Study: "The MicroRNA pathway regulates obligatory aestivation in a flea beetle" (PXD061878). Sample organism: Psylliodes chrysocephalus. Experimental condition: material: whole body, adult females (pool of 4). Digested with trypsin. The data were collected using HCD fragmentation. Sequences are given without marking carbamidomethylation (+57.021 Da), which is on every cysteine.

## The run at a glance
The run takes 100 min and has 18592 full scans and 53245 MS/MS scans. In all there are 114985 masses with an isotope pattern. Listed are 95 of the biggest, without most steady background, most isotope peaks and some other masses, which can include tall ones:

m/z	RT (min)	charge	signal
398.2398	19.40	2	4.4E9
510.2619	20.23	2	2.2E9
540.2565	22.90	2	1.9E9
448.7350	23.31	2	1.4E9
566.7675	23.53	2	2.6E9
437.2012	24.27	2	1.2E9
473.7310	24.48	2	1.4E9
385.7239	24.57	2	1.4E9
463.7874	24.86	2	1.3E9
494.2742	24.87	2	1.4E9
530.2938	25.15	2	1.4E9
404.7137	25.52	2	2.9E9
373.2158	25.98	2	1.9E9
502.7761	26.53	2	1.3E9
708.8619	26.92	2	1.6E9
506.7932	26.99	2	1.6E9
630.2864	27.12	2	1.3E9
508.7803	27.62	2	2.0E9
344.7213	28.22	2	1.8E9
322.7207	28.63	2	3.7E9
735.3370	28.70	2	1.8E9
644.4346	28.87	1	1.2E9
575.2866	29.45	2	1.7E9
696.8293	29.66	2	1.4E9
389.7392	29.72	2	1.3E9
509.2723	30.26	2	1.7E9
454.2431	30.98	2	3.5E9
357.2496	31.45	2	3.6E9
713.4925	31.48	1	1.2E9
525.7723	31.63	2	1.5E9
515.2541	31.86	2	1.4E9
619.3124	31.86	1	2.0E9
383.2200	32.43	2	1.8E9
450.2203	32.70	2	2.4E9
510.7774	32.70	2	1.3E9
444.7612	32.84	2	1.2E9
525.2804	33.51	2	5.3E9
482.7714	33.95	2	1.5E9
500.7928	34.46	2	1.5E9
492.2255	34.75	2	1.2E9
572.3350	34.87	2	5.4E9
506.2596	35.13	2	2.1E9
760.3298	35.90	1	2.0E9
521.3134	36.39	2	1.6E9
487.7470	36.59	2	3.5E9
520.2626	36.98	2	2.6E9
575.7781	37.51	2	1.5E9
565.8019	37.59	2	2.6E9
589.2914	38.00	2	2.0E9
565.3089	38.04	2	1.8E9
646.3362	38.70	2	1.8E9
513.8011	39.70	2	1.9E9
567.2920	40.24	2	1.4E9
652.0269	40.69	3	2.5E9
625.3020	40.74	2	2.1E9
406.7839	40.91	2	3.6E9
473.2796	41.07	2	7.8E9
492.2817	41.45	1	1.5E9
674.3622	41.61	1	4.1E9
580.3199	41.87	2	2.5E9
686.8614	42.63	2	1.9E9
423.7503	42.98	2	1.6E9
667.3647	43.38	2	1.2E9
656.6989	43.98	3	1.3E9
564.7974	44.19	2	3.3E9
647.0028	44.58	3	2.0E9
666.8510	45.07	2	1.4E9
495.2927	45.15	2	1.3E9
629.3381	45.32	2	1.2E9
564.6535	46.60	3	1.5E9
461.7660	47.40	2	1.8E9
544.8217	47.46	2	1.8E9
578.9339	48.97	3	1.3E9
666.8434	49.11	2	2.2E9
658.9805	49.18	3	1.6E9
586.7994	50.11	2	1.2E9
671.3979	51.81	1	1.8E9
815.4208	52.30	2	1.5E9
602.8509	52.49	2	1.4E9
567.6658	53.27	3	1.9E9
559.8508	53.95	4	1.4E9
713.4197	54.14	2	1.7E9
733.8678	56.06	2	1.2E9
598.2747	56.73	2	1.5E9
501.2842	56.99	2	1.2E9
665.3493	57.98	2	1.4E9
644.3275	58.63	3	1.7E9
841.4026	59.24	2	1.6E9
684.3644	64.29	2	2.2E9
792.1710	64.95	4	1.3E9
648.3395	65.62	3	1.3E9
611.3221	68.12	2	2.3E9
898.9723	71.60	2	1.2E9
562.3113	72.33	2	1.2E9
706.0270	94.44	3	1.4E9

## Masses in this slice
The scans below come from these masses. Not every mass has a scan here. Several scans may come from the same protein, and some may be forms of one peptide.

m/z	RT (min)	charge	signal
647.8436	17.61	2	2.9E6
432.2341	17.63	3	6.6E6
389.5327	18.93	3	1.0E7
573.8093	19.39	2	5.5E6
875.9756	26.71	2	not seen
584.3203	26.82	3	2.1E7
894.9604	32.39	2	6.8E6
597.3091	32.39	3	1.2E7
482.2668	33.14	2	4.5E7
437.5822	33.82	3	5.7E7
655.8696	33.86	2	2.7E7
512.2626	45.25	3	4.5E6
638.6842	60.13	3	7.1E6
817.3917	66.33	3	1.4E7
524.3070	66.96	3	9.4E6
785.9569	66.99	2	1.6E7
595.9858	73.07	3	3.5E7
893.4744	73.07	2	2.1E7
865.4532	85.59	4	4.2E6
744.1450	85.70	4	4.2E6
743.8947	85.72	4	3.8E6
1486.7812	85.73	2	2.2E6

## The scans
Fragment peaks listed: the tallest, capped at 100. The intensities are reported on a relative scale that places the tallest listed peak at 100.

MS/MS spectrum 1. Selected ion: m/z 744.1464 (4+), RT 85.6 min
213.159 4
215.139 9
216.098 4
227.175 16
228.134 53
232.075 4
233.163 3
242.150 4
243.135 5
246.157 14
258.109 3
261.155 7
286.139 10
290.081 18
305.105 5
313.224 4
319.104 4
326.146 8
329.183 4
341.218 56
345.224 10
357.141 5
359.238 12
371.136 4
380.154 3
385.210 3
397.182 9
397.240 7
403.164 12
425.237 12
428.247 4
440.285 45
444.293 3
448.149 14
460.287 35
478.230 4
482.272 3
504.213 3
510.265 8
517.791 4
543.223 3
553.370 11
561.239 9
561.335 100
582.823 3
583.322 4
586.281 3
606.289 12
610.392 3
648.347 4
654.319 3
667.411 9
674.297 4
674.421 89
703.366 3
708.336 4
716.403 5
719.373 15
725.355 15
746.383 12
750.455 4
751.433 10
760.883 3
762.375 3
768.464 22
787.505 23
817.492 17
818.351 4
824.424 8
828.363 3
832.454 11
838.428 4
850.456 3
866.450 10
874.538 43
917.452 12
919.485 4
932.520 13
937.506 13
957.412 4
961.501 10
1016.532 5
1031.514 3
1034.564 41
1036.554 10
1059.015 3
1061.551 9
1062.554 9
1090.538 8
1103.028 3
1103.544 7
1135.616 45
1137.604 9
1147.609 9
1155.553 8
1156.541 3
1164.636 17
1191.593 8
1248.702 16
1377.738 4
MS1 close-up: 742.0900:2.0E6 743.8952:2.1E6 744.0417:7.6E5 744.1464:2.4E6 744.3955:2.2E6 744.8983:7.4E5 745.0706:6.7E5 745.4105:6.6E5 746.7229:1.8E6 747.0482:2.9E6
Best match: NILVLNTPGGNAISACELTCSLITTLAR as its M+1 isotope
Confidence: near certain, 99%
Other possibilities: nothing close
From: D-3-phosphoglycerate dehydrogenase (PSYICH_LOCUS5887, A0A9P0CTQ6)
Annotation: 213.159 = int(LV), 215.139 = int(LT), 216.098 = int(NT), 227.175 = int(IL), 228.134 = b(2), 232.075 = int(AC), 243.135 = int(EL), 246.157 = y(2), 290.081 = int(CE), 313.224 = a(3), 319.104 = int(SAC), 326.146 = int(PGGN), 329.183 = int(LNT), 341.218 = b(3), 359.238 = y(3), 397.182 = int(PGGNA), 403.164 = int(CEL), 428.247 = int(VLNT), 440.285 = b(4), 448.149 = int(SACE), 460.287 = y(4), 504.213 = int(CELT), 510.265 = int(PGGNAI), 517.791 = y(9)^2+, 553.370 = b(5), 561.335 = y(5), 667.411 = b(6), 674.421 = y(6), 750.455 = b(7)-H2O, 751.433 = b(7)-NH3, 760.883 = y(13)-NH3^2+, 768.464 = b(7), 787.505 = y(7), 874.538 = y(8), 1034.564 = y(9), 1135.616 = y(10), 1147.609 = b(12)-NH3, 1164.636 = b(12), 1248.702 = y(11), 1377.738 = y(12)

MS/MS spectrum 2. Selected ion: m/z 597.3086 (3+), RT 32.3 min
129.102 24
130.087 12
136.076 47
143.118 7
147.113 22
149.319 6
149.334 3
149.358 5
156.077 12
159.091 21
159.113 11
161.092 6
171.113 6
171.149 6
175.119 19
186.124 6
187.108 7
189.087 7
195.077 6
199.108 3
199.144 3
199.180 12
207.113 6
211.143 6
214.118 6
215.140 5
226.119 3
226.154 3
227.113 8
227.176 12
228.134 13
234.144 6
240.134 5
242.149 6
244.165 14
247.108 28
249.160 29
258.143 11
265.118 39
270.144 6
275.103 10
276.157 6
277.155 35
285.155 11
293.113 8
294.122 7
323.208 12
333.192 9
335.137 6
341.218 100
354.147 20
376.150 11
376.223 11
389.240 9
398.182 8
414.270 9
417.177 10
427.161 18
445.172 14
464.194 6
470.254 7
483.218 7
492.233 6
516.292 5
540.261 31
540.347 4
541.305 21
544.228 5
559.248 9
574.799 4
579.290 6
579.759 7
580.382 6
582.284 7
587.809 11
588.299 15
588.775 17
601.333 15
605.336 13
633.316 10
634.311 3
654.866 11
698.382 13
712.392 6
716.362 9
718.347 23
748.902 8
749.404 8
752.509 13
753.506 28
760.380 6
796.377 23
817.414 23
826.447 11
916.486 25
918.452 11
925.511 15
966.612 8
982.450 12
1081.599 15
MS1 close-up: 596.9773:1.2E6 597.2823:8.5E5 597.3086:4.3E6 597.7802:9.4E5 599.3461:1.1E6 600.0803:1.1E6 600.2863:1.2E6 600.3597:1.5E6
Best match: EYTSVQGVVNHSVLEK as its M+1 isotope
Confidence: near certain, 99%
Other possibilities: nothing close
From: D-3-phosphoglycerate dehydrogenase (PSYICH_LOCUS5887, A0A9P0CTQ6)
Annotation: 129.102 = y(1)-H2O, 130.087 = y(1)-NH3, 136.076 = immonium Y, 147.113 = y(1), 258.143 = y(2)-H2O, 265.118 = a(2), 275.103 = b(2)-H2O, 276.157 = y(2), 285.155 = int(VQG), 293.113 = b(2), 376.150 = b(3)-H2O, 389.240 = y(3), 541.305 = y(10)^2+, 605.336 = y(11)^2+, 654.866 = y(12)^2+, 698.382 = y(13)^2+, 712.392 = y(6), 748.902 = y(14)^2+, 749.404 = y(14)^2+ isotope, 826.447 = y(7), 925.511 = y(8), 1081.599 = y(10)

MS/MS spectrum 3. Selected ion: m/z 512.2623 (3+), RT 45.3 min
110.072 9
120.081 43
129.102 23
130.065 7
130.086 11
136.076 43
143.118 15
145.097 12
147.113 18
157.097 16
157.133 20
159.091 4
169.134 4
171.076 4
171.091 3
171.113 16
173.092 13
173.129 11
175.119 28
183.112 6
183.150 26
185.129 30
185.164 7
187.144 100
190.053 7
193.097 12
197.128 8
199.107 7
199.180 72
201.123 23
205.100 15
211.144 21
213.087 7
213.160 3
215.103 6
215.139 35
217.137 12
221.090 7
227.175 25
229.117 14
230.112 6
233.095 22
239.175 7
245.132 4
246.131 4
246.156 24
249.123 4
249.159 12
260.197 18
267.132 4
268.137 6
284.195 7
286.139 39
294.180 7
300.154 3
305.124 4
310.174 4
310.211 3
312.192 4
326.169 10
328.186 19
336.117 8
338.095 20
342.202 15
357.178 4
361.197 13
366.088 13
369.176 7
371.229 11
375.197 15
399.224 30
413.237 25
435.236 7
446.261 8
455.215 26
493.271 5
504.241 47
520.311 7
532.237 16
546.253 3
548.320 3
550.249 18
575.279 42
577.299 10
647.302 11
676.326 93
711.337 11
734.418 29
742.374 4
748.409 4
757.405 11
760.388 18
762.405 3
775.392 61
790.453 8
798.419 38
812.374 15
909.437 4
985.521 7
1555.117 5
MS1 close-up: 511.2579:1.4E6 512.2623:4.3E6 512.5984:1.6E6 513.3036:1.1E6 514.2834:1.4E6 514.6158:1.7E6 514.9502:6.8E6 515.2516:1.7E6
Best match: TIGYDPIVTAEEAR
Confidence: near certain, 99%
Other possibilities: nothing close
From: D-3-phosphoglycerate dehydrogenase (PSYICH_LOCUS5887, A0A9P0CTQ6)
Annotation: 136.076 = immonium Y, 175.119 = y(1), 187.144 = a(2), 197.128 = b(2)-H2O, 215.139 = b(2), 246.156 = y(2), 310.211 = int(PIV), 326.169 = int(DPI), 336.117 = int(GYD), 375.197 = y(3), 493.271 = y(9)^2+, 504.241 = y(4), 532.237 = b(5)-H2O, 550.249 = b(5), 575.279 = y(5), 647.302 = b(6), 676.326 = y(6), 742.374 = b(7)-H2O, 760.388 = b(7), 775.392 = y(7)

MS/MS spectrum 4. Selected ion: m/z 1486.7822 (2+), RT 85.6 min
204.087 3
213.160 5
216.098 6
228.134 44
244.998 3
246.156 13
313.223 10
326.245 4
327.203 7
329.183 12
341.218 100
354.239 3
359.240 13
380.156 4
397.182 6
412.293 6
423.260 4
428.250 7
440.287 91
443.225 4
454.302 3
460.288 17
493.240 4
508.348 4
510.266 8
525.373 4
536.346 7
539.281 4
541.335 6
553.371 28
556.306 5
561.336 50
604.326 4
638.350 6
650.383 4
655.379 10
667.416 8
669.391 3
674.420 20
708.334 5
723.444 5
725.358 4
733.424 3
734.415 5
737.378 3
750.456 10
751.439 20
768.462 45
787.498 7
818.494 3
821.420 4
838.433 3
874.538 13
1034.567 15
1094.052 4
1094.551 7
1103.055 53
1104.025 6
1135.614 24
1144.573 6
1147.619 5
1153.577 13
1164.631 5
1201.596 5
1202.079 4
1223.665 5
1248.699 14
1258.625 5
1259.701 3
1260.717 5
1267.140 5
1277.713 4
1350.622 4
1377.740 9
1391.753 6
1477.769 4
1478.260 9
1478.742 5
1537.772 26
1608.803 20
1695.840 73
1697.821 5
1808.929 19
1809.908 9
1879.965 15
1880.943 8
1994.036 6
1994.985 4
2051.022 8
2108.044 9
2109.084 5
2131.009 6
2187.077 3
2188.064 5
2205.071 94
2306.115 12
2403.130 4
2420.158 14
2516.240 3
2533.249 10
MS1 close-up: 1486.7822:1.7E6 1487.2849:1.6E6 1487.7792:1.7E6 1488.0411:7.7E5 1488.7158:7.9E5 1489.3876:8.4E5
Best match: NILVLNTPGGNAISACELTCSLITTLAR
Confidence: near certain, 99%
Other possibilities: nothing close
From: D-3-phosphoglycerate dehydrogenase (PSYICH_LOCUS5887, A0A9P0CTQ6)
Annotation: 213.160 = int(LV), 216.098 = int(NT), 228.134 = b(2), 246.156 = y(2), 313.223 = a(3), 326.245 = int(ILV), 327.203 = int(VLN), 329.183 = int(LNT), 341.218 = b(3), 359.240 = y(3), 397.182 = int(PGGNA), 412.293 = a(4), 423.260 = b(4)-NH3, 428.250 = int(VLNT), 440.287 = b(4), 460.288 = y(4), 510.266 = int(PGGNAI), 525.373 = a(5), 536.346 = b(5)-NH3, 553.371 = b(5), 561.336 = y(5), 650.383 = b(6)-NH3, 667.416 = b(6), 674.420 = y(6), 750.456 = b(7)-H2O, 751.439 = b(7)-NH3, 768.462 = b(7), 787.498 = y(7), 874.538 = y(8), 1034.567 = y(9), 1094.052 = y(21)-H2O^2+, 1094.551 = y(21)-H2O^2+ isotope, 1103.055 = y(21)^2+, 1135.614 = y(10), 1144.573 = y(22)-H2O^2+, 1147.619 = b(12)-NH3, 1153.577 = y(22)^2+, 1164.631 = b(12), 1201.596 = y(23)-H2O^2+, 1202.079 = y(23)-NH3^2+, 1248.699 = y(11), 1258.625 = y(24)-NH3^2+, 1259.701 = b(13)-H2O, 1267.140 = y(24)^2+, 1277.713 = b(13), 1377.740 = y(12), 1477.769 = precursor-H2O^2+, 1478.260 = precursor-NH3^2+, 1537.772 = y(13), 1608.803 = y(14), 1695.840 = y(15), 1808.929 = y(16), 1879.965 = y(17), 2051.022 = y(19), 2108.044 = y(20), 2187.077 = y(21)-H2O, 2188.064 = y(21)-NH3, 2516.240 = y(24)-NH3

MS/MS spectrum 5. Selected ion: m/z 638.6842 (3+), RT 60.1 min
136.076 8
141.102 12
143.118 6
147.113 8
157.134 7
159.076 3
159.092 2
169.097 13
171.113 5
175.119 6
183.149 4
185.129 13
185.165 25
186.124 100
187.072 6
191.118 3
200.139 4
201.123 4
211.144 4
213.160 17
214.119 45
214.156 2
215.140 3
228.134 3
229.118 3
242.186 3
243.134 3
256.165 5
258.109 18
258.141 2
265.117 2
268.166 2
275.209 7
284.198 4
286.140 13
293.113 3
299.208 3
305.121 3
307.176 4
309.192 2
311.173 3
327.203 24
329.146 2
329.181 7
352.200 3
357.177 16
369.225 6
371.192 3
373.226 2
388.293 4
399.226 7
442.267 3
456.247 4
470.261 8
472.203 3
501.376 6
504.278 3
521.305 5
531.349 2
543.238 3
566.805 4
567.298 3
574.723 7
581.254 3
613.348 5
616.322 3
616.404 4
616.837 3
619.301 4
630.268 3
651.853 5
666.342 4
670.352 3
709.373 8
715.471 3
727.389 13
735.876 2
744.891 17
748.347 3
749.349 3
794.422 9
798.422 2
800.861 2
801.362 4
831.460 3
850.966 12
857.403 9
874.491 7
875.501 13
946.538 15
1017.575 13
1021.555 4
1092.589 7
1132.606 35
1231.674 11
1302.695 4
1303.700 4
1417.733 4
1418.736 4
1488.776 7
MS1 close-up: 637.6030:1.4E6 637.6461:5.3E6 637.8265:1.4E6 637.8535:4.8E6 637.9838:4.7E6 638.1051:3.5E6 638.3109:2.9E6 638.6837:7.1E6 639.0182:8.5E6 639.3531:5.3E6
Best match: NVLVADAVDAACVDLLKK
Confidence: near certain, 99%
Other possibilities: nothing close
From: D-3-phosphoglycerate dehydrogenase (PSYICH_LOCUS5887, A0A9P0CTQ6)
Annotation: 143.118 = int(VA-CO), 147.113 = y(1), 159.076 = int(AD-CO), 171.113 = int(VA), 185.165 = int(VL-CO), 186.124 = a(2), 187.072 = int(AD), 201.123 = int(DL-CO), 213.160 = int(VL), 214.119 = b(2), 229.118 = int(DL), 242.186 = int(LK), 258.109 = int(ADA), 275.209 = y(2), 284.198 = int(LVA), 286.140 = int(VAD), 299.208 = a(3), 309.192 = b(3)-H2O, 327.203 = b(3), 357.177 = int(VADA), 388.293 = y(3), 399.226 = int(LVAD), 501.376 = y(4), 566.805 = y(10)^2+, 616.404 = y(5), 651.853 = y(12)^2+, 666.342 = b(7)-NH3, 709.373 = y(13)^2+, 715.471 = y(6), 744.891 = y(14)^2+, 794.422 = y(15)^2+, 850.966 = y(16)^2+, 875.501 = y(7), 946.538 = y(8), 1017.575 = y(9), 1132.606 = y(10), 1231.674 = y(11), 1417.733 = y(13), 1418.736 = y(13) isotope, 1488.776 = y(14)

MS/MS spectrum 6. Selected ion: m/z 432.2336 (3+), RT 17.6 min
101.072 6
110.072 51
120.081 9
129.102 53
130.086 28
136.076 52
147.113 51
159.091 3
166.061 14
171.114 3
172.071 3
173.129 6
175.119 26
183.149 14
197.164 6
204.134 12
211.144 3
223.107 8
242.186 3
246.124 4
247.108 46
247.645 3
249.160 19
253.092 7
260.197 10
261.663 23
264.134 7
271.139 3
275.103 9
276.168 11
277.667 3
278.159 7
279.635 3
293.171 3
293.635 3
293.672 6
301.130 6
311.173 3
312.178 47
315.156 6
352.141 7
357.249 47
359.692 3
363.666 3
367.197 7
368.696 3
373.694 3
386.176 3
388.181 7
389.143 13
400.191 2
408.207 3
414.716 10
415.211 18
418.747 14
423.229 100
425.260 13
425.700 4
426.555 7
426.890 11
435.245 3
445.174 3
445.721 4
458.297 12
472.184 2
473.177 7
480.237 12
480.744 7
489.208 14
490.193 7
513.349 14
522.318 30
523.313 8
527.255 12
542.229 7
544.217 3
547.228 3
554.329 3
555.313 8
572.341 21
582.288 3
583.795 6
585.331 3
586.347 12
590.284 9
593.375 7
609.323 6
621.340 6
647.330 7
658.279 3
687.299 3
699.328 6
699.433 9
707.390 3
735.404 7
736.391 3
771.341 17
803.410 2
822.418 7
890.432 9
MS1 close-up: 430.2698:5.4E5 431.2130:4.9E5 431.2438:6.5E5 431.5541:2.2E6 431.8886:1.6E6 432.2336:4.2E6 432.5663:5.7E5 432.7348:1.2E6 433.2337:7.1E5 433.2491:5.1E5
Best match: KLYSGHELYGK
Confidence: very likely, 90%
Other possibilities: nothing close
From: D-3-phosphoglycerate dehydrogenase (PSYICH_LOCUS5887, A0A9P0CTQ6)
Annotation: 110.072 = immonium H, 129.102 = y(1)-H2O, 130.086 = y(1)-NH3, 136.076 = immonium Y, 147.113 = y(1), 204.134 = y(2), 242.186 = b(2), 367.197 = y(3), 373.694 = y(6)^2+, 408.207 = b(7)^2+, 426.555 = precursor-NH3^3+, 426.890 = precursor-NH3^3+ isotope, 445.721 = y(8)^2+, 527.255 = y(9)^2+, 583.795 = y(10)^2+, 609.323 = y(5), 803.410 = y(7), 890.432 = y(8)

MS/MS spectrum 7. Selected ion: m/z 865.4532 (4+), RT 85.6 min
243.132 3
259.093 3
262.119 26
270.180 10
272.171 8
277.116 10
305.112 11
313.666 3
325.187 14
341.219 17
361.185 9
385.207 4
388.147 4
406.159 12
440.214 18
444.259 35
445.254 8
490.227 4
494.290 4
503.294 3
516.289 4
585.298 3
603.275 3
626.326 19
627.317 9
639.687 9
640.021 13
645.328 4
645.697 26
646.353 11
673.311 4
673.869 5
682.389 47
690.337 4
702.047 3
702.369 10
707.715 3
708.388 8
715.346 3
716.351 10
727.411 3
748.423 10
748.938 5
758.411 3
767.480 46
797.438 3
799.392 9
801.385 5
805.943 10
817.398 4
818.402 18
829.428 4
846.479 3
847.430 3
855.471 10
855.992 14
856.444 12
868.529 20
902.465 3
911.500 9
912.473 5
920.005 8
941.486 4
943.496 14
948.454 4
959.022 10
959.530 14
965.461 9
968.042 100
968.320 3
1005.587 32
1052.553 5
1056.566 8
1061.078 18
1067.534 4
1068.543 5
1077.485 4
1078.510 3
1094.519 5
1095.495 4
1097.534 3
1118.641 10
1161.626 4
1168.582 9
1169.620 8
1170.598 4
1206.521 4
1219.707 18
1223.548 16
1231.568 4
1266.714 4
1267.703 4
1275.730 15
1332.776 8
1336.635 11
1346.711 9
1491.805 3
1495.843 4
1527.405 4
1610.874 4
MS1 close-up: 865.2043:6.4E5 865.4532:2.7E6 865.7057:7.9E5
Best match: FNVESLQFEEIWPQVDYLTIHTPLIPATR as its M+2 isotope
Confidence: near certain, 99%
Other possibilities: nothing close
From: D-3-phosphoglycerate dehydrogenase (PSYICH_LOCUS5887, A0A9P0CTQ6)
Annotation: 243.132 = int(EI), 259.093 = int(EE), 262.119 = b(2), 277.116 = int(FE), 325.187 = int(PQV), 361.185 = b(3), 388.147 = int(FEE-H2O), 406.159 = int(FEE), 440.214 = int(PQVD), 444.259 = y(4), 490.227 = b(4), 494.290 = y(9)-H2O^2+, 503.294 = y(9)^2+, 603.275 = int(PQVDY), 645.697 = y(17)^3+, 673.311 = b(6)-NH3, 690.337 = b(6), 707.715 = y(18)^3+, 748.423 = y(13)^2+, 767.480 = y(7), 797.438 = y(14)-NH3^2+, 801.385 = b(7)-NH3, 805.943 = y(14)^2+, 818.402 = b(7), 846.479 = y(15)-H2O^2+, 855.471 = y(15)^2+, 868.529 = y(8), 948.454 = b(8)-NH3, 959.022 = y(17)-H2O^2+, 959.530 = y(17)-NH3^2+, 965.461 = b(8), 968.042 = y(17)^2+, 1005.587 = y(9), 1052.553 = y(18)-NH3^2+, 1061.078 = y(18)^2+, 1077.485 = b(9)-NH3, 1094.519 = b(9), 1118.641 = y(10), 1206.521 = b(10)-NH3, 1219.707 = y(11), 1223.548 = b(10), 1332.776 = y(12), 1336.635 = b(11), 1495.843 = y(13), 1610.874 = y(14)

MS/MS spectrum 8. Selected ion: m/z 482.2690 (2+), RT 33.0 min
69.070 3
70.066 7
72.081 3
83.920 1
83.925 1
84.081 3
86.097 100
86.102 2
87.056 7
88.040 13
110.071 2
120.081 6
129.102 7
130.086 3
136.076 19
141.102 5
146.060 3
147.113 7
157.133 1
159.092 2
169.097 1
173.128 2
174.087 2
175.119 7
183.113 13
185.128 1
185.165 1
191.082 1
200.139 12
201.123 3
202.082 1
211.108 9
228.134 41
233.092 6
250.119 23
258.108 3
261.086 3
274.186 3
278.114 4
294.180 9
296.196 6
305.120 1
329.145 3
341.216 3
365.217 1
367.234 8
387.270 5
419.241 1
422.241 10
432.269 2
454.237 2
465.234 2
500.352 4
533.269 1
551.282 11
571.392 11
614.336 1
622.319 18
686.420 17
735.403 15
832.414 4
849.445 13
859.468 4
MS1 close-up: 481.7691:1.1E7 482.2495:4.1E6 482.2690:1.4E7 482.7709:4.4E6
Best match: INLAEGAFK as its M+1 isotope
Confidence: very likely, 90%
Other possibilities: nothing close
Annotation: 84.081 = immonium K-NH3, 86.097 = immonium L/I, 87.056 = immonium N, 120.081 = immonium F, 129.102 = y(1)-H2O, 130.086 = y(1)-NH3, 147.113 = y(1), 157.133 = int(LA-CO), 185.128 = int(LA), 200.139 = a(2), 211.108 = b(2)-NH3, 228.134 = b(2), 258.108 = int(AEG), 294.180 = y(2), 329.145 = int(AEGA), 341.216 = b(3), 365.217 = y(3), 422.241 = y(4), 533.269 = y(5)-H2O, 551.282 = y(5), 622.319 = y(6), 735.403 = y(7), 832.414 = y(8)-NH3, 849.445 = y(8)

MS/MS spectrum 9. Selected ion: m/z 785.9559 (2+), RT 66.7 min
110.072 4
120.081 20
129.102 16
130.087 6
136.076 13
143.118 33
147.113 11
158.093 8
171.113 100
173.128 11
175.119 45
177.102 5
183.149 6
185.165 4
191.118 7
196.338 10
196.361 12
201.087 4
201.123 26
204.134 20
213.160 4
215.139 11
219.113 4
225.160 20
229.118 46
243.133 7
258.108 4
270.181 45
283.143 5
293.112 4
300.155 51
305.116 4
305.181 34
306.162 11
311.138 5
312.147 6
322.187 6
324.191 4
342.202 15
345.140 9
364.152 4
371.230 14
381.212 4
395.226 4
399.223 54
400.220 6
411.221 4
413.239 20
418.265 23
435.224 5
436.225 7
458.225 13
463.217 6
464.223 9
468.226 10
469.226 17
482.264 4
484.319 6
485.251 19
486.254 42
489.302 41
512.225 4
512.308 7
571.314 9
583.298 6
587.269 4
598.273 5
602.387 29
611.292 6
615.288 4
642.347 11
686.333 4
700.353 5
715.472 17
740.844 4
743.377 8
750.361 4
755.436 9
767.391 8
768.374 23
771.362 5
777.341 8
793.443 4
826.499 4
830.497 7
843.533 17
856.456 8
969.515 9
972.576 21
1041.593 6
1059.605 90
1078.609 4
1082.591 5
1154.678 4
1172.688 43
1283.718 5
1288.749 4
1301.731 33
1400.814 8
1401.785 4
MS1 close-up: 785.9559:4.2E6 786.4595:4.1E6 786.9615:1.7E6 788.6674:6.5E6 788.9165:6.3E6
Best match: VAVEISEQIIALTGK
Confidence: near certain, 99%
Other possibilities: nothing close
From: D-3-phosphoglycerate dehydrogenase (PSYICH_LOCUS5887, A0A9P0CTQ6)
Annotation: 129.102 = y(1)-H2O, 130.087 = y(1)-NH3, 143.118 = a(2), 147.113 = y(1), 171.113 = b(2), 173.128 = int(IS-CO), 201.123 = int(IS), 204.134 = y(2), 215.139 = int(LT), 229.118 = int(VE), 243.133 = int(EI), 258.108 = int(EQ), 270.181 = b(3), 300.155 = int(AVE), 305.181 = y(3), 324.191 = int(VEI-H2O), 342.202 = int(VEI), 345.140 = int(SEQ), 371.230 = a(4), 381.212 = b(4)-H2O, 399.223 = b(4), 413.239 = int(AVEI), 418.265 = y(4), 458.225 = int(ISEQ), 489.302 = y(5), 512.308 = b(5), 602.387 = y(6), 715.472 = y(7), 826.499 = y(8)-NH3, 843.533 = y(8), 972.576 = y(9), 1041.593 = y(10)-H2O, 1059.605 = y(10), 1154.678 = y(11)-H2O, 1172.688 = y(11), 1283.718 = y(12)-H2O, 1301.731 = y(12)

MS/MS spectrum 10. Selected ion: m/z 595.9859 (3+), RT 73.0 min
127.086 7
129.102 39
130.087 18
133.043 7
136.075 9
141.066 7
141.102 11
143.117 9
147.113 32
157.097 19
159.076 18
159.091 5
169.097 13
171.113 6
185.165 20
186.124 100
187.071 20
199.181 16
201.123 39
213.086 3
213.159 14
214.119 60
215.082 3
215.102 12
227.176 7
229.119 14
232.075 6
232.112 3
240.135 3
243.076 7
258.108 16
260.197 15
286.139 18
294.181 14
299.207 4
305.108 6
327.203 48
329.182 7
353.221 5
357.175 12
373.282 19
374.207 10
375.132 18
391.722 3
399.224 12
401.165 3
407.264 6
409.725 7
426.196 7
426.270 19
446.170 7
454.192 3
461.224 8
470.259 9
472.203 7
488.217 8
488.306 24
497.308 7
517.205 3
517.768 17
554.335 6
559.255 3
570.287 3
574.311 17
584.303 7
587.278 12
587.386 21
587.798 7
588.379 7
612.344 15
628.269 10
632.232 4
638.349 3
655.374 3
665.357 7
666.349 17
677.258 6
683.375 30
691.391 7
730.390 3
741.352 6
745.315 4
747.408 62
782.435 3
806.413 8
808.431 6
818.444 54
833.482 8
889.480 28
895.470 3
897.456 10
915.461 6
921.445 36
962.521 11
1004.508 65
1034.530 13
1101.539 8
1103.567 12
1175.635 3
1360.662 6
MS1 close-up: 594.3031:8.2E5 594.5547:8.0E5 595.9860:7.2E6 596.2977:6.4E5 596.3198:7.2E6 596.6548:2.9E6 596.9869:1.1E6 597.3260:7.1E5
Relative to scan 5, the neutral mass is about 128.09 Da lighter. The peaks in common include that scan's b(2), b(3) and y(1). Shifted by that mass: that scan's y(3) to 260.197 (y(2) here), y(4) to 373.282 (y(3) here), y(5) to 488.306 (y(4) here), y(7) to 747.408 (y(6) here), y(8) to 818.444 (y(7) here).
Best match: NVLVADAVDAACVDLLK
Confidence: near certain, 99%
Other possibilities: nothing close
From: D-3-phosphoglycerate dehydrogenase (PSYICH_LOCUS5887, A0A9P0CTQ6)
Annotation: 129.102 = y(1)-H2O, 130.087 = y(1)-NH3, 133.043 = immonium C(cam), 143.117 = int(VA-CO), 147.113 = y(1), 159.076 = int(AD-CO), 171.113 = int(VA), 185.165 = int(VL-CO), 186.124 = a(2), 187.071 = int(AD), 199.181 = int(LL-CO), 201.123 = int(DL-CO), 213.159 = int(VL), 214.119 = b(2), 215.102 = int(VD), 227.176 = int(LL), 229.119 = int(DL), 232.075 = int(AC), 258.108 = int(ADA), 260.197 = y(2), 286.139 = int(VAD), 299.207 = a(3), 327.203 = b(3), 357.175 = int(VADA), 373.282 = y(3), 374.207 = y(6)^2+, 375.132 = int(CVD), 399.224 = int(LVAD), 401.165 = int(DAVD), 409.725 = y(7)^2+, 426.270 = b(4), 446.170 = int(ACVD), 488.217 = int(CVDL), 488.306 = y(4), 497.308 = b(5), 612.344 = b(6), 655.374 = a(7), 665.357 = b(7)-H2O, 666.349 = b(7)-NH3, 683.375 = b(7), 747.408 = y(6), 782.435 = b(8), 818.444 = y(7), 889.480 = y(8), 897.456 = b(9), 1004.508 = y(9), 1103.567 = y(10), 1360.662 = y(13)

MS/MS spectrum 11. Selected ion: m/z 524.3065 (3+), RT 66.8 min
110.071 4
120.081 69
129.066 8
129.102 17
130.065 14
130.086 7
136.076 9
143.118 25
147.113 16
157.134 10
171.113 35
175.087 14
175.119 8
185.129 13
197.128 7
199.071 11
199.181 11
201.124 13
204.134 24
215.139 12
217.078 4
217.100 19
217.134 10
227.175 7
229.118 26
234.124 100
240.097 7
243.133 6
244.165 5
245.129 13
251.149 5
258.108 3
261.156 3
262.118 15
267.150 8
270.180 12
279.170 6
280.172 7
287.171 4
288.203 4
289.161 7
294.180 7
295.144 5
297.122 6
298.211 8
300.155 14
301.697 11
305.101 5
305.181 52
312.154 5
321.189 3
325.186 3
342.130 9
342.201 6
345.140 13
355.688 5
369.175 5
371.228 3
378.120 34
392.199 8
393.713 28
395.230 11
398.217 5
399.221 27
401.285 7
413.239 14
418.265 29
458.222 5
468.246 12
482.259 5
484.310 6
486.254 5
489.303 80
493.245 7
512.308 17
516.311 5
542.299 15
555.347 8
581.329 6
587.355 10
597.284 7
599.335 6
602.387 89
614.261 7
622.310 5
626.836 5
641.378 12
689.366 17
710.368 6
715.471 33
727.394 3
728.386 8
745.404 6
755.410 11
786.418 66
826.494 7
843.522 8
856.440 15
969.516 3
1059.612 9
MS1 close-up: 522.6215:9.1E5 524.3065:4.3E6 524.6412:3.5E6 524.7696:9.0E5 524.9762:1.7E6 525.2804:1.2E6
Same neutral mass as scan 9, at another charge and at about the same time. Recurring here: that scan's y(2), y(3), y(4), y(5), y(6), y(7), y(8) and y(10).
Best match: VAVEISEQIIALTGK
Confidence: near certain, 99%
Other possibilities: nothing close
From: D-3-phosphoglycerate dehydrogenase (PSYICH_LOCUS5887, A0A9P0CTQ6)
Annotation: 129.102 = y(1)-H2O, 130.086 = y(1)-NH3, 143.118 = a(2), 147.113 = y(1), 171.113 = b(2), 201.124 = y(4)-NH3^2+, 204.134 = y(2), 270.180 = b(3), 287.171 = y(3)-H2O, 298.211 = int(IIA), 300.155 = int(AVE), 301.697 = y(6)^2+, 305.181 = y(3), 342.201 = int(VEI), 345.140 = int(SEQ), 371.228 = a(4), 399.221 = b(4), 413.239 = int(AVEI), 418.265 = y(4), 458.222 = int(ISEQ), 484.310 = a(5), 489.303 = y(5), 512.308 = b(5), 581.329 = b(6)-H2O, 599.335 = b(6), 602.387 = y(6), 710.368 = b(7)-H2O, 715.471 = y(7), 728.386 = b(7), 843.522 = y(8), 856.440 = b(8), 969.516 = b(9), 1059.612 = y(10)

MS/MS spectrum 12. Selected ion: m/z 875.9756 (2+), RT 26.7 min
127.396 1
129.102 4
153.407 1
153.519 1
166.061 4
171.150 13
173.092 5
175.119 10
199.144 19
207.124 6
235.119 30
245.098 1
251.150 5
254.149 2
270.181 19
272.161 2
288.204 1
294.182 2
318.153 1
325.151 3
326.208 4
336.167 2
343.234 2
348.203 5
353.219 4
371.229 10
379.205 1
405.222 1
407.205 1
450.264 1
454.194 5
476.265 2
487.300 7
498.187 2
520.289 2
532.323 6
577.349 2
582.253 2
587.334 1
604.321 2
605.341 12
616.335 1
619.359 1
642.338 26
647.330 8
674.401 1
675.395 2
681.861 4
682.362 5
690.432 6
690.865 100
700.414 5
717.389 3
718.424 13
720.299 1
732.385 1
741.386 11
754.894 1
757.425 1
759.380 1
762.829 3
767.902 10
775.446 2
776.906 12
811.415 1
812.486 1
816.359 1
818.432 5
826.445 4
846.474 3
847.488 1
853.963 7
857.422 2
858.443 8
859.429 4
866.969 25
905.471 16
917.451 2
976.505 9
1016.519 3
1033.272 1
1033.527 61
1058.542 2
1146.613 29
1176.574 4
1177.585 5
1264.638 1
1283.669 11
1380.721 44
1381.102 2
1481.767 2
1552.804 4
Best match: VVATPHLGASTTEAQIR
Confidence: near certain, 99%
Other possibilities: nothing close
From: D-3-phosphoglycerate dehydrogenase (PSYICH_LOCUS5887, A0A9P0CTQ6)
Annotation: 171.150 = a(2), 173.092 = int(AT), 175.119 = y(1), 199.144 = b(2), 207.124 = int(PH-CO), 235.119 = int(PH), 251.150 = int(HL), 254.149 = int(VAT-H2O), 270.181 = b(3), 272.161 = int(VAT), 288.204 = y(2), 336.167 = int(TPH), 343.234 = a(4), 348.203 = int(PHL), 353.219 = b(4)-H2O, 371.229 = b(4), 405.222 = int(PHLG), 407.205 = int(ATPH), 476.265 = int(PHLGA), 487.300 = y(4), 577.349 = a(6), 587.334 = b(6)-H2O, 605.341 = b(6), 616.335 = y(5), 642.338 = y(12)^2+, 681.861 = y(13)-H2O^2+, 682.362 = y(13)-H2O^2+ isotope, 690.432 = a(7), 690.865 = y(13)^2+, 700.414 = b(7)-H2O, 717.389 = y(6), 718.424 = b(7), 732.385 = b(15)^2+, 741.386 = y(14)^2+, 767.902 = y(15)-H2O^2+, 775.446 = b(8), 776.906 = y(15)^2+, 818.432 = y(7), 826.445 = y(16)^2+, 846.474 = b(9), 866.969 = precursor-H2O^2+, 905.471 = y(8), 976.505 = y(9), 1033.527 = y(10), 1146.613 = y(11), 1283.669 = y(12), 1380.721 = y(13), 1481.767 = y(14), 1552.804 = y(15)

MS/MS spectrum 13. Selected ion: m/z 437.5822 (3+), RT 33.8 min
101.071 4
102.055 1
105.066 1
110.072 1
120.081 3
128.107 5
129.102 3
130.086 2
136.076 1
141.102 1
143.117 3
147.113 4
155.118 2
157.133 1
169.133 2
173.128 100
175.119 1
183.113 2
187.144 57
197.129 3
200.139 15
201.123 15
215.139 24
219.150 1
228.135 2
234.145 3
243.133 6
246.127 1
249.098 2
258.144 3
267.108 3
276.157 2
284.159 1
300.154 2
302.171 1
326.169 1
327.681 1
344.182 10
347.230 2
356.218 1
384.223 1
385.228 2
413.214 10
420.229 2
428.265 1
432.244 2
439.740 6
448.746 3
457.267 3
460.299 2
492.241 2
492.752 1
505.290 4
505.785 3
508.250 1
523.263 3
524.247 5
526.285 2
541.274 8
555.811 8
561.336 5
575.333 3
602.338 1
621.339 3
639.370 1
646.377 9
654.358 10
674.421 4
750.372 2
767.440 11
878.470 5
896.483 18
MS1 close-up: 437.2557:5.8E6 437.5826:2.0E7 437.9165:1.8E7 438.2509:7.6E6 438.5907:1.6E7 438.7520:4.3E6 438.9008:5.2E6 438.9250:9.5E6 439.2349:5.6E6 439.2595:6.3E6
Best match: SITLELIQHEK
Confidence: near certain, 99%
Other possibilities: nothing close
From: D-3-phosphoglycerate dehydrogenase (PSYICH_LOCUS5887, A0A9P0CTQ6)
Annotation: 101.071 = immonium Q, 102.055 = immonium E, 110.072 = immonium H, 129.102 = y(1)-H2O, 130.086 = y(1)-NH3, 147.113 = y(1), 173.128 = a(2), 183.113 = b(2)-H2O, 187.144 = int(IT-CO), 197.129 = int(IT-H2O), 201.123 = b(2), 215.139 = int(IT), 243.133 = int(LE), 249.098 = int(HE-H2O), 258.144 = y(2)-H2O, 267.108 = int(HE), 276.157 = y(2), 284.159 = b(3)-H2O, 302.171 = b(3), 326.169 = int(TLE-H2O), 327.681 = y(5)^2+, 344.182 = int(TLE), 356.218 = int(LEL), 384.223 = y(6)^2+, 413.214 = y(3), 439.740 = y(7)-H2O^2+, 448.746 = y(7)^2+, 457.267 = int(ITLE), 505.290 = y(8)^2+, 508.250 = int(IQHE), 523.263 = y(4)-H2O, 524.247 = y(4)-NH3, 526.285 = b(5)-H2O, 541.274 = y(4), 555.811 = y(9)^2+, 639.370 = b(6)-H2O, 654.358 = y(5), 767.440 = y(6), 878.470 = y(7)-H2O, 896.483 = y(7)

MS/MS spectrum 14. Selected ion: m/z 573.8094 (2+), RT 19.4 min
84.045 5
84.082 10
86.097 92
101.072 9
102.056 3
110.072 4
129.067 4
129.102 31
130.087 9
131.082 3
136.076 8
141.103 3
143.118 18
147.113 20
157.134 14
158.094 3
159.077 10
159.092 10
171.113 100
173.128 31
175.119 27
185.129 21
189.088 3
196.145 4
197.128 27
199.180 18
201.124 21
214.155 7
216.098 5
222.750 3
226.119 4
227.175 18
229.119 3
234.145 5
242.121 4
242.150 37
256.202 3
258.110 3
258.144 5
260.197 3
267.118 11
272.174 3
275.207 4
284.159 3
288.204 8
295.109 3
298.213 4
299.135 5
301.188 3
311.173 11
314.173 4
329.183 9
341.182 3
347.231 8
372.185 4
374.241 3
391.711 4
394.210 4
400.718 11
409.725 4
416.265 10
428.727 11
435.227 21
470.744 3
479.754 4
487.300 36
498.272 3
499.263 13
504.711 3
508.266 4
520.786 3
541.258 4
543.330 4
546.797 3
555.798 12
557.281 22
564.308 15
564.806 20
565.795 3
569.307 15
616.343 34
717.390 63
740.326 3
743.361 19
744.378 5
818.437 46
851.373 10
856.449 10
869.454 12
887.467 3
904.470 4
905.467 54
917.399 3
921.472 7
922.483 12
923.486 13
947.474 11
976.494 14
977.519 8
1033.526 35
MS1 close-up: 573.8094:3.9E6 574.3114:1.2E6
Against scan 12, the neutral mass is about 604.33 Da lighter. The peaks in common include that scan's y(1), y(2), y(4), y(5), y(6), y(7), y(8) and y(10). Moved by the same mass: scan 12's b(8) to 171.113 (b(2) here).
Best match: LGASTTEAQIR
Confidence: near certain, 99%
Other possibilities: nothing close
From: D-3-phosphoglycerate dehydrogenase (PSYICH_LOCUS5887, A0A9P0CTQ6)
Annotation: 84.045 = immonium E-H2O, 86.097 = immonium L/I, 101.072 = immonium Q, 102.056 = immonium E, 129.067 = int(GA), 131.082 = int(AS-CO), 143.118 = a(2), 158.094 = y(1)-NH3, 159.077 = int(AS), 171.113 = b(2), 175.119 = y(1), 189.088 = int(ST), 214.155 = a(3), 216.098 = int(GAS), 242.150 = b(3), 288.204 = y(2), 301.188 = a(4), 311.173 = b(4)-H2O, 329.183 = b(4), 400.718 = y(7)-H2O^2+, 409.725 = y(7)^2+, 416.265 = y(3), 479.754 = y(9)-H2O^2+, 487.300 = y(4), 508.266 = y(10)-H2O^2+, 564.806 = precursor-H2O^2+, 616.343 = y(5), 717.390 = y(6), 818.437 = y(7), 887.467 = y(8)-H2O, 905.467 = y(8), 1033.526 = y(10)

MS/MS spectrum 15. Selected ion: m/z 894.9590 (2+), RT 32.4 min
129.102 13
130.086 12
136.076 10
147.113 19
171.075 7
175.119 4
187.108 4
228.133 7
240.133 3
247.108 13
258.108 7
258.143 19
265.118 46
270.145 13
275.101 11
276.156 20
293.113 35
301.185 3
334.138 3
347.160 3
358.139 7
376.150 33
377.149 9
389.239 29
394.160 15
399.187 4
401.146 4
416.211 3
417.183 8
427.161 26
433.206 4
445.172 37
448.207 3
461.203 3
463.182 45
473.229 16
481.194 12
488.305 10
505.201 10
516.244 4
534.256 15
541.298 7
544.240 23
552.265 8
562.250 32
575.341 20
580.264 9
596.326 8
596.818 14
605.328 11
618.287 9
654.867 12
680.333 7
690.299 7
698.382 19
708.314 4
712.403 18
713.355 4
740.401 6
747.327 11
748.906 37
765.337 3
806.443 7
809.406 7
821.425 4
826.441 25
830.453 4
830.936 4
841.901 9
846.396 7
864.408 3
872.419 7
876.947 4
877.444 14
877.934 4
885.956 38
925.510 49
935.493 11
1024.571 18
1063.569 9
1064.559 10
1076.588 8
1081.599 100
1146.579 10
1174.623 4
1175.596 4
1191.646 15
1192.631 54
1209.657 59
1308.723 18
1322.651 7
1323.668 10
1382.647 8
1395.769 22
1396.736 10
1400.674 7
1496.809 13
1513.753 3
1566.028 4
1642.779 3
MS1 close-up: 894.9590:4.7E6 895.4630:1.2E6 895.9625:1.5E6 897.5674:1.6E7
Best match: EYTSVQGVVNHSVLEK
Confidence: near certain, 99%
Other possibilities: nothing close
From: D-3-phosphoglycerate dehydrogenase (PSYICH_LOCUS5887, A0A9P0CTQ6)
Annotation: 129.102 = y(1)-H2O, 130.086 = y(1)-NH3, 136.076 = immonium Y, 147.113 = y(1), 187.108 = int(SV), 228.133 = int(VQ), 258.143 = y(2)-H2O, 265.118 = a(2), 275.101 = b(2)-H2O, 276.156 = y(2), 293.113 = b(2), 376.150 = b(3)-H2O, 389.239 = y(3), 394.160 = b(3), 416.211 = int(TSVQ), 463.182 = b(4)-H2O, 481.194 = b(4), 488.305 = y(4), 541.298 = y(10)^2+, 552.265 = a(5), 562.250 = b(5)-H2O, 575.341 = y(5), 580.264 = b(5), 596.326 = y(11)-H2O^2+, 596.818 = y(11)-NH3^2+, 605.328 = y(11)^2+, 654.867 = y(12)^2+, 690.299 = b(6)-H2O, 698.382 = y(13)^2+, 708.314 = b(6), 712.403 = y(6), 740.401 = y(14)-NH3^2+, 747.327 = b(7)-H2O, 748.906 = y(14)^2+, 765.337 = b(7), 809.406 = y(7)-NH3, 821.425 = y(15)-H2O^2+, 826.441 = y(7), 830.453 = y(15)^2+, 846.396 = b(8)-H2O, 864.408 = b(8), 885.956 = precursor-H2O^2+, 925.510 = y(8), 1024.571 = y(9), 1063.569 = y(10)-H2O, 1064.559 = y(10)-NH3, 1081.599 = y(10), 1191.646 = y(11)-H2O, 1192.631 = y(11)-NH3, 1209.657 = y(11), 1308.723 = y(12), 1382.647 = b(13)-H2O, 1395.769 = y(13), 1400.674 = b(13), 1496.809 = y(14), 1513.753 = b(14), 1642.779 = b(15)

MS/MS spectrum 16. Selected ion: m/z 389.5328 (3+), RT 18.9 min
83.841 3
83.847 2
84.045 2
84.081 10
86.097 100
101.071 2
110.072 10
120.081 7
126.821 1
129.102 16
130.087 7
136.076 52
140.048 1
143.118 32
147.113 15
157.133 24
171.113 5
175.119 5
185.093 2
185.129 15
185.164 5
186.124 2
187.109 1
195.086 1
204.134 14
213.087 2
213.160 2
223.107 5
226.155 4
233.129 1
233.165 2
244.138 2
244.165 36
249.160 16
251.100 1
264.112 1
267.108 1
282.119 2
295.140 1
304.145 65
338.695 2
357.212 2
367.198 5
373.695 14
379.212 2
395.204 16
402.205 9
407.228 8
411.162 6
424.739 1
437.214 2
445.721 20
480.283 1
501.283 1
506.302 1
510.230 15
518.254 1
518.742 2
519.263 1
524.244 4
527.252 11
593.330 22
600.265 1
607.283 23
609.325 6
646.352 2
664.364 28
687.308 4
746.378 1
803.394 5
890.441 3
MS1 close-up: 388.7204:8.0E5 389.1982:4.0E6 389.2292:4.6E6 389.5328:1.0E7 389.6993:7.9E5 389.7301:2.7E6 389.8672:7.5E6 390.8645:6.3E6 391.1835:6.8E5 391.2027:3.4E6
Compared with scan 6, the neutral mass is about 128.10 Da lighter. Shared peaks include scan 6's y(2), y(3), y(5), y(6)^2+, y(7), y(8), y(8)^2+ and y(9)^2+.
Best match: LYSGHELYGK
Confidence: near certain, 99%
Other possibilities: nothing close
From: D-3-phosphoglycerate dehydrogenase (PSYICH_LOCUS5887, A0A9P0CTQ6)
Annotation: 84.045 = immonium E-H2O, 84.081 = immonium K-NH3, 86.097 = immonium L/I, 110.072 = immonium H, 129.102 = y(1)-H2O, 130.087 = y(1)-NH3, 136.076 = immonium Y, 147.113 = y(1), 186.124 = y(2)-H2O, 187.109 = y(2)-NH3, 195.086 = int(GH), 204.134 = y(2), 223.107 = int(YS-CO), 249.160 = a(2), 251.100 = int(YS), 267.108 = int(HE), 282.119 = int(SGH), 367.198 = y(3), 373.695 = y(6)^2+, 402.205 = y(7)^2+, 411.162 = int(SGHE), 437.214 = y(8)-NH3^2+, 445.721 = y(8)^2+, 480.283 = y(4), 518.254 = y(9)-H2O^2+, 518.742 = y(9)-NH3^2+, 527.252 = y(9)^2+, 609.325 = y(5), 687.308 = b(6), 746.378 = y(6), 803.394 = y(7), 890.441 = y(8)

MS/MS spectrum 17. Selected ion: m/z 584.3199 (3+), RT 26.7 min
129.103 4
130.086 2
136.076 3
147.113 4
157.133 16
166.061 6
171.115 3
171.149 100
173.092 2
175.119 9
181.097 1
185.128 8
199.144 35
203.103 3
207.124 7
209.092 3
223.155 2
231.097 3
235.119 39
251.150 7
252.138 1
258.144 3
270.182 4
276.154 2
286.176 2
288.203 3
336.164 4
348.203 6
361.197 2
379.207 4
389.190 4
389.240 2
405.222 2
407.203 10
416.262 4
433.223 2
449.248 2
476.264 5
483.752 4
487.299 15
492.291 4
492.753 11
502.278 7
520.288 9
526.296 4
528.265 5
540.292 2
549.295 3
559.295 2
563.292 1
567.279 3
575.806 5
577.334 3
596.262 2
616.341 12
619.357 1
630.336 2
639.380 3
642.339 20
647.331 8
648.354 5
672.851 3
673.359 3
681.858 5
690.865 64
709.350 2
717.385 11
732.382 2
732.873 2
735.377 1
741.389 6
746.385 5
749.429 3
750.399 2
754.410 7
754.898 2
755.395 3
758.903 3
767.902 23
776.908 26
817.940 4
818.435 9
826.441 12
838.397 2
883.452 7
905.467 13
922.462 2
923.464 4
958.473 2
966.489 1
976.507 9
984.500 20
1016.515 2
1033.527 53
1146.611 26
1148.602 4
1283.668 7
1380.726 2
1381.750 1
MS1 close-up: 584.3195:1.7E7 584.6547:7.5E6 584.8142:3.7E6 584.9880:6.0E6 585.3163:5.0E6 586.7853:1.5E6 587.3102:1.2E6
Same neutral mass as scan 12, in a different charge state and at about the same time. Recurring here: that scan's y(11), y(12), y(12)^2+, y(13), y(13)^2+, y(14)^2+, y(15)^2+ and y(16)^2+.
Best match: VVATPHLGASTTEAQIR
Confidence: near certain, 99%
Other possibilities: nothing close
From: D-3-phosphoglycerate dehydrogenase (PSYICH_LOCUS5887, A0A9P0CTQ6)
Annotation: 171.149 = a(2), 173.092 = int(AT), 175.119 = y(1), 199.144 = b(2), 203.103 = int(TT), 207.124 = int(PH-CO), 223.155 = int(HL-CO), 231.097 = int(TE), 235.119 = int(PH), 251.150 = int(HL), 270.182 = b(3), 288.203 = y(2), 336.164 = int(TPH), 348.203 = int(PHL), 379.207 = int(HLGA), 405.222 = int(PHLG), 407.203 = int(ATPH), 416.262 = y(3), 449.248 = int(TPHL), 476.264 = int(PHLGA), 487.299 = y(4), 563.292 = int(PHLGAS), 616.341 = y(5), 642.339 = y(12)^2+, 681.858 = y(13)-H2O^2+, 690.865 = y(13)^2+, 717.385 = y(6), 732.382 = b(15)^2+, 732.873 = y(14)-NH3^2+, 741.389 = y(14)^2+, 767.902 = y(15)-H2O^2+, 776.908 = y(15)^2+, 818.435 = y(7), 826.441 = y(16)^2+, 905.467 = y(8), 976.507 = y(9), 1033.527 = y(10), 1146.611 = y(11), 1283.668 = y(12), 1380.726 = y(13)
Likely also present: ALTEDLHLEK [z=2] - 147.113 = y(1), 185.128 = b(2), 276.154 = y(2), 286.176 = b(3), 389.240 = y(3), 526.296 = y(4), 639.380 = y(5), 754.410 = y(6), 883.452 = y(7), 984.500 = y(8)

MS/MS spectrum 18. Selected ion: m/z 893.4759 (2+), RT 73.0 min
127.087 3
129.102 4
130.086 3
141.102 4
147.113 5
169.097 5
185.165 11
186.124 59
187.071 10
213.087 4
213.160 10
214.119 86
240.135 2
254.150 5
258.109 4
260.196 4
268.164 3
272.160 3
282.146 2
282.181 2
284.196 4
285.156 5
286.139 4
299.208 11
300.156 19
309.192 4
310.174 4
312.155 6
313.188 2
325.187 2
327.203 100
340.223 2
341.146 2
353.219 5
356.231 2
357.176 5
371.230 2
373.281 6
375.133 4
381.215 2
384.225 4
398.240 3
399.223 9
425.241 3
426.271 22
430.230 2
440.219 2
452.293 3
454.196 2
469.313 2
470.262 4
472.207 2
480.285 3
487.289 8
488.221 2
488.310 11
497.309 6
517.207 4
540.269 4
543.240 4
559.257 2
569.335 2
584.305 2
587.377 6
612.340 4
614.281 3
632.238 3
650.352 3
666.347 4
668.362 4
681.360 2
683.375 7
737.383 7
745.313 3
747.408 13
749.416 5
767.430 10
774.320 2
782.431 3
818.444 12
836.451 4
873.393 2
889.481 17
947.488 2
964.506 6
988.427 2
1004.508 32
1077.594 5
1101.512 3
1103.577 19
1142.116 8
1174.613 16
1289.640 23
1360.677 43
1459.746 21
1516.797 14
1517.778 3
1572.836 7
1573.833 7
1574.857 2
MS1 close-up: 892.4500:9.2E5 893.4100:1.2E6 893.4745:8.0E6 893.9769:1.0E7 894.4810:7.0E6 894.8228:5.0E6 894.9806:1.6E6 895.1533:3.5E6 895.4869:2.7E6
Same neutral mass as scan 10, in a different charge state and at about the same time. Recurring here: that scan's y(3), y(4), y(6), y(7), y(8), y(9), y(10) and y(13).
Best match: NVLVADAVDAACVDLLK
Confidence: near certain, 99%
Other possibilities: nothing close
From: D-3-phosphoglycerate dehydrogenase (PSYICH_LOCUS5887, A0A9P0CTQ6)
Annotation: 129.102 = y(1)-H2O, 130.086 = y(1)-NH3, 147.113 = y(1), 185.165 = int(VL-CO), 186.124 = a(2), 187.071 = int(AD), 213.160 = int(VL), 214.119 = b(2), 258.109 = int(ADA), 260.196 = y(2), 284.196 = int(LVA), 286.139 = int(VAD), 299.208 = a(3), 309.192 = b(3)-H2O, 310.174 = b(3)-NH3, 327.203 = b(3), 357.176 = int(VADA), 373.281 = y(3), 375.133 = int(CVD), 399.223 = int(LVAD), 426.271 = b(4), 469.313 = a(5), 480.285 = b(5)-NH3, 488.221 = int(CVDL), 488.310 = y(4), 497.309 = b(5), 587.377 = y(5), 612.340 = b(6), 666.347 = b(7)-NH3, 683.375 = b(7), 747.408 = y(6), 818.444 = y(7), 836.451 = y(16)^2+, 889.481 = y(8), 1004.508 = y(9), 1103.577 = y(10), 1174.613 = y(11), 1289.640 = y(12), 1360.677 = y(13), 1459.746 = y(14), 1572.836 = y(15), 1573.833 = y(15) isotope

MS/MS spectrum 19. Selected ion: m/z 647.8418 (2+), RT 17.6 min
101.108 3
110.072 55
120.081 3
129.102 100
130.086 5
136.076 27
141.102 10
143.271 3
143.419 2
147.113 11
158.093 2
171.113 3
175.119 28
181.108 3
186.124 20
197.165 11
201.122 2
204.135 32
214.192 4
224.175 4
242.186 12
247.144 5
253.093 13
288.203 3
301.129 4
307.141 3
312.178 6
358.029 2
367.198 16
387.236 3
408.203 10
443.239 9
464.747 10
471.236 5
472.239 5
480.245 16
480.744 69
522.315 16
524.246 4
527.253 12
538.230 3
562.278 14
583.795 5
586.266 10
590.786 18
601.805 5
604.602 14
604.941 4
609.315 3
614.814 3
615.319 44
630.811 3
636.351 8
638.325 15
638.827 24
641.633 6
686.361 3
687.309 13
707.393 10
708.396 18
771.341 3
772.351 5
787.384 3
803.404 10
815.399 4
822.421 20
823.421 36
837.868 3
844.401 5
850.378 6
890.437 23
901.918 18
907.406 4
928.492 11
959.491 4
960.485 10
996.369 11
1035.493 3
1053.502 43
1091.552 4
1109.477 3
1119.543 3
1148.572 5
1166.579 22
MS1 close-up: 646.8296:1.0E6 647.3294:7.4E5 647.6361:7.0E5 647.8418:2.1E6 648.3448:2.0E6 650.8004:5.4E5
Same neutral mass as scan 6, at another charge and at about the same time. Shared peaks include that scan's b(7)^2+, y(1), y(2), y(3), y(7), y(8), y(9)^2+ and y(10)^2+.
Best match: KLYSGHELYGK
Confidence: near certain, 99%
Other possibilities: nothing close
From: D-3-phosphoglycerate dehydrogenase (PSYICH_LOCUS5887, A0A9P0CTQ6)
Annotation: 101.108 = a(1), 110.072 = immonium H, 129.102 = y(1)-H2O, 130.086 = y(1)-NH3, 136.076 = immonium Y, 147.113 = y(1), 186.124 = y(2)-H2O, 204.135 = y(2), 214.192 = a(2), 224.175 = b(2)-H2O, 242.186 = b(2), 367.198 = y(3), 387.236 = b(3)-H2O, 408.203 = b(7)^2+, 464.747 = b(8)^2+, 527.253 = y(9)^2+, 583.795 = y(10)^2+, 686.361 = b(6), 803.404 = y(7), 815.399 = b(7), 890.437 = y(8), 928.492 = b(8), 1035.493 = y(9)-H2O, 1053.502 = y(9), 1091.552 = b(9), 1148.572 = b(10), 1166.579 = y(10)
Likely also present: LGYHDANPIHR [z=2] - 171.113 = b(2), 175.119 = y(1), 312.178 = y(2), 471.236 = b(4), 522.315 = y(4), 707.393 = y(6), 771.341 = b(7), 822.421 = y(7)

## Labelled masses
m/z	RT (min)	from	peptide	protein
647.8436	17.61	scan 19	KLYSGHELYGK	D-3-phosphoglycerate dehydrogenase (A0A9P0CTQ6)
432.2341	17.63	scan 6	KLYSGHELYGK	D-3-phosphoglycerate dehydrogenase (A0A9P0CTQ6)
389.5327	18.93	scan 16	LYSGHELYGK	D-3-phosphoglycerate dehydrogenase (A0A9P0CTQ6)
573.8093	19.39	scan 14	LGASTTEAQIR	D-3-phosphoglycerate dehydrogenase (A0A9P0CTQ6)
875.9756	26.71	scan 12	VVATPHLGASTTEAQIR	D-3-phosphoglycerate dehydrogenase (A0A9P0CTQ6)
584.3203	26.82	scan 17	VVATPHLGASTTEAQIR	D-3-phosphoglycerate dehydrogenase (A0A9P0CTQ6)
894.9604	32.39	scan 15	EYTSVQGVVNHSVLEK	D-3-phosphoglycerate dehydrogenase (A0A9P0CTQ6)
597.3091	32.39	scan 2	EYTSVQGVVNHSVLEK as its M+1 isotope	D-3-phosphoglycerate dehydrogenase (A0A9P0CTQ6)
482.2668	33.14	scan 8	INLAEGAFK as its M+1 isotope	-
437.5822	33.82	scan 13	SITLELIQHEK	D-3-phosphoglycerate dehydrogenase (A0A9P0CTQ6)
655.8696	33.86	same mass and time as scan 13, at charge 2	SITLELIQHEK	D-3-phosphoglycerate dehydrogenase (A0A9P0CTQ6)
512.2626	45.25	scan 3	TIGYDPIVTAEEAR	D-3-phosphoglycerate dehydrogenase (A0A9P0CTQ6)
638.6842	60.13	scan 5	NVLVADAVDAACVDLLKK	D-3-phosphoglycerate dehydrogenase (A0A9P0CTQ6)
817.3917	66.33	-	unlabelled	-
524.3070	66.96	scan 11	VAVEISEQIIALTGK	D-3-phosphoglycerate dehydrogenase (A0A9P0CTQ6)
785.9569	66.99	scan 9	VAVEISEQIIALTGK	D-3-phosphoglycerate dehydrogenase (A0A9P0CTQ6)
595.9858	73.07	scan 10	NVLVADAVDAACVDLLK	D-3-phosphoglycerate dehydrogenase (A0A9P0CTQ6)
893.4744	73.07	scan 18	NVLVADAVDAACVDLLK	D-3-phosphoglycerate dehydrogenase (A0A9P0CTQ6)
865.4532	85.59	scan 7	FNVESLQFEEIWPQVDYLTIHTPLIPATR as its M+2 isotope	D-3-phosphoglycerate dehydrogenase (A0A9P0CTQ6)
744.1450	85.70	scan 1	NILVLNTPGGNAISACELTCSLITTLAR as its M+1 isotope	D-3-phosphoglycerate dehydrogenase (A0A9P0CTQ6)
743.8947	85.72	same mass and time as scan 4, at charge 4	NILVLNTPGGNAISACELTCSLITTLAR	D-3-phosphoglycerate dehydrogenase (A0A9P0CTQ6)
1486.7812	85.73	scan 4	NILVLNTPGGNAISACELTCSLITTLAR	D-3-phosphoglycerate dehydrogenase (A0A9P0CTQ6)

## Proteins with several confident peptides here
- Scans 1, 2, 3, 4, 5, 6, 7, 9, 10, 11, 12, 13, 14, 15, 16, 17, 18 and 19: 12 peptides of D-3-phosphoglycerate dehydrogenase (PSYICH_LOCUS5887, A0A9P0CTQ6). These scans cover residues 5-22, 89-116, 133-143, 168-181, 183-211, 267-309 and 312-327 of its 330 residues.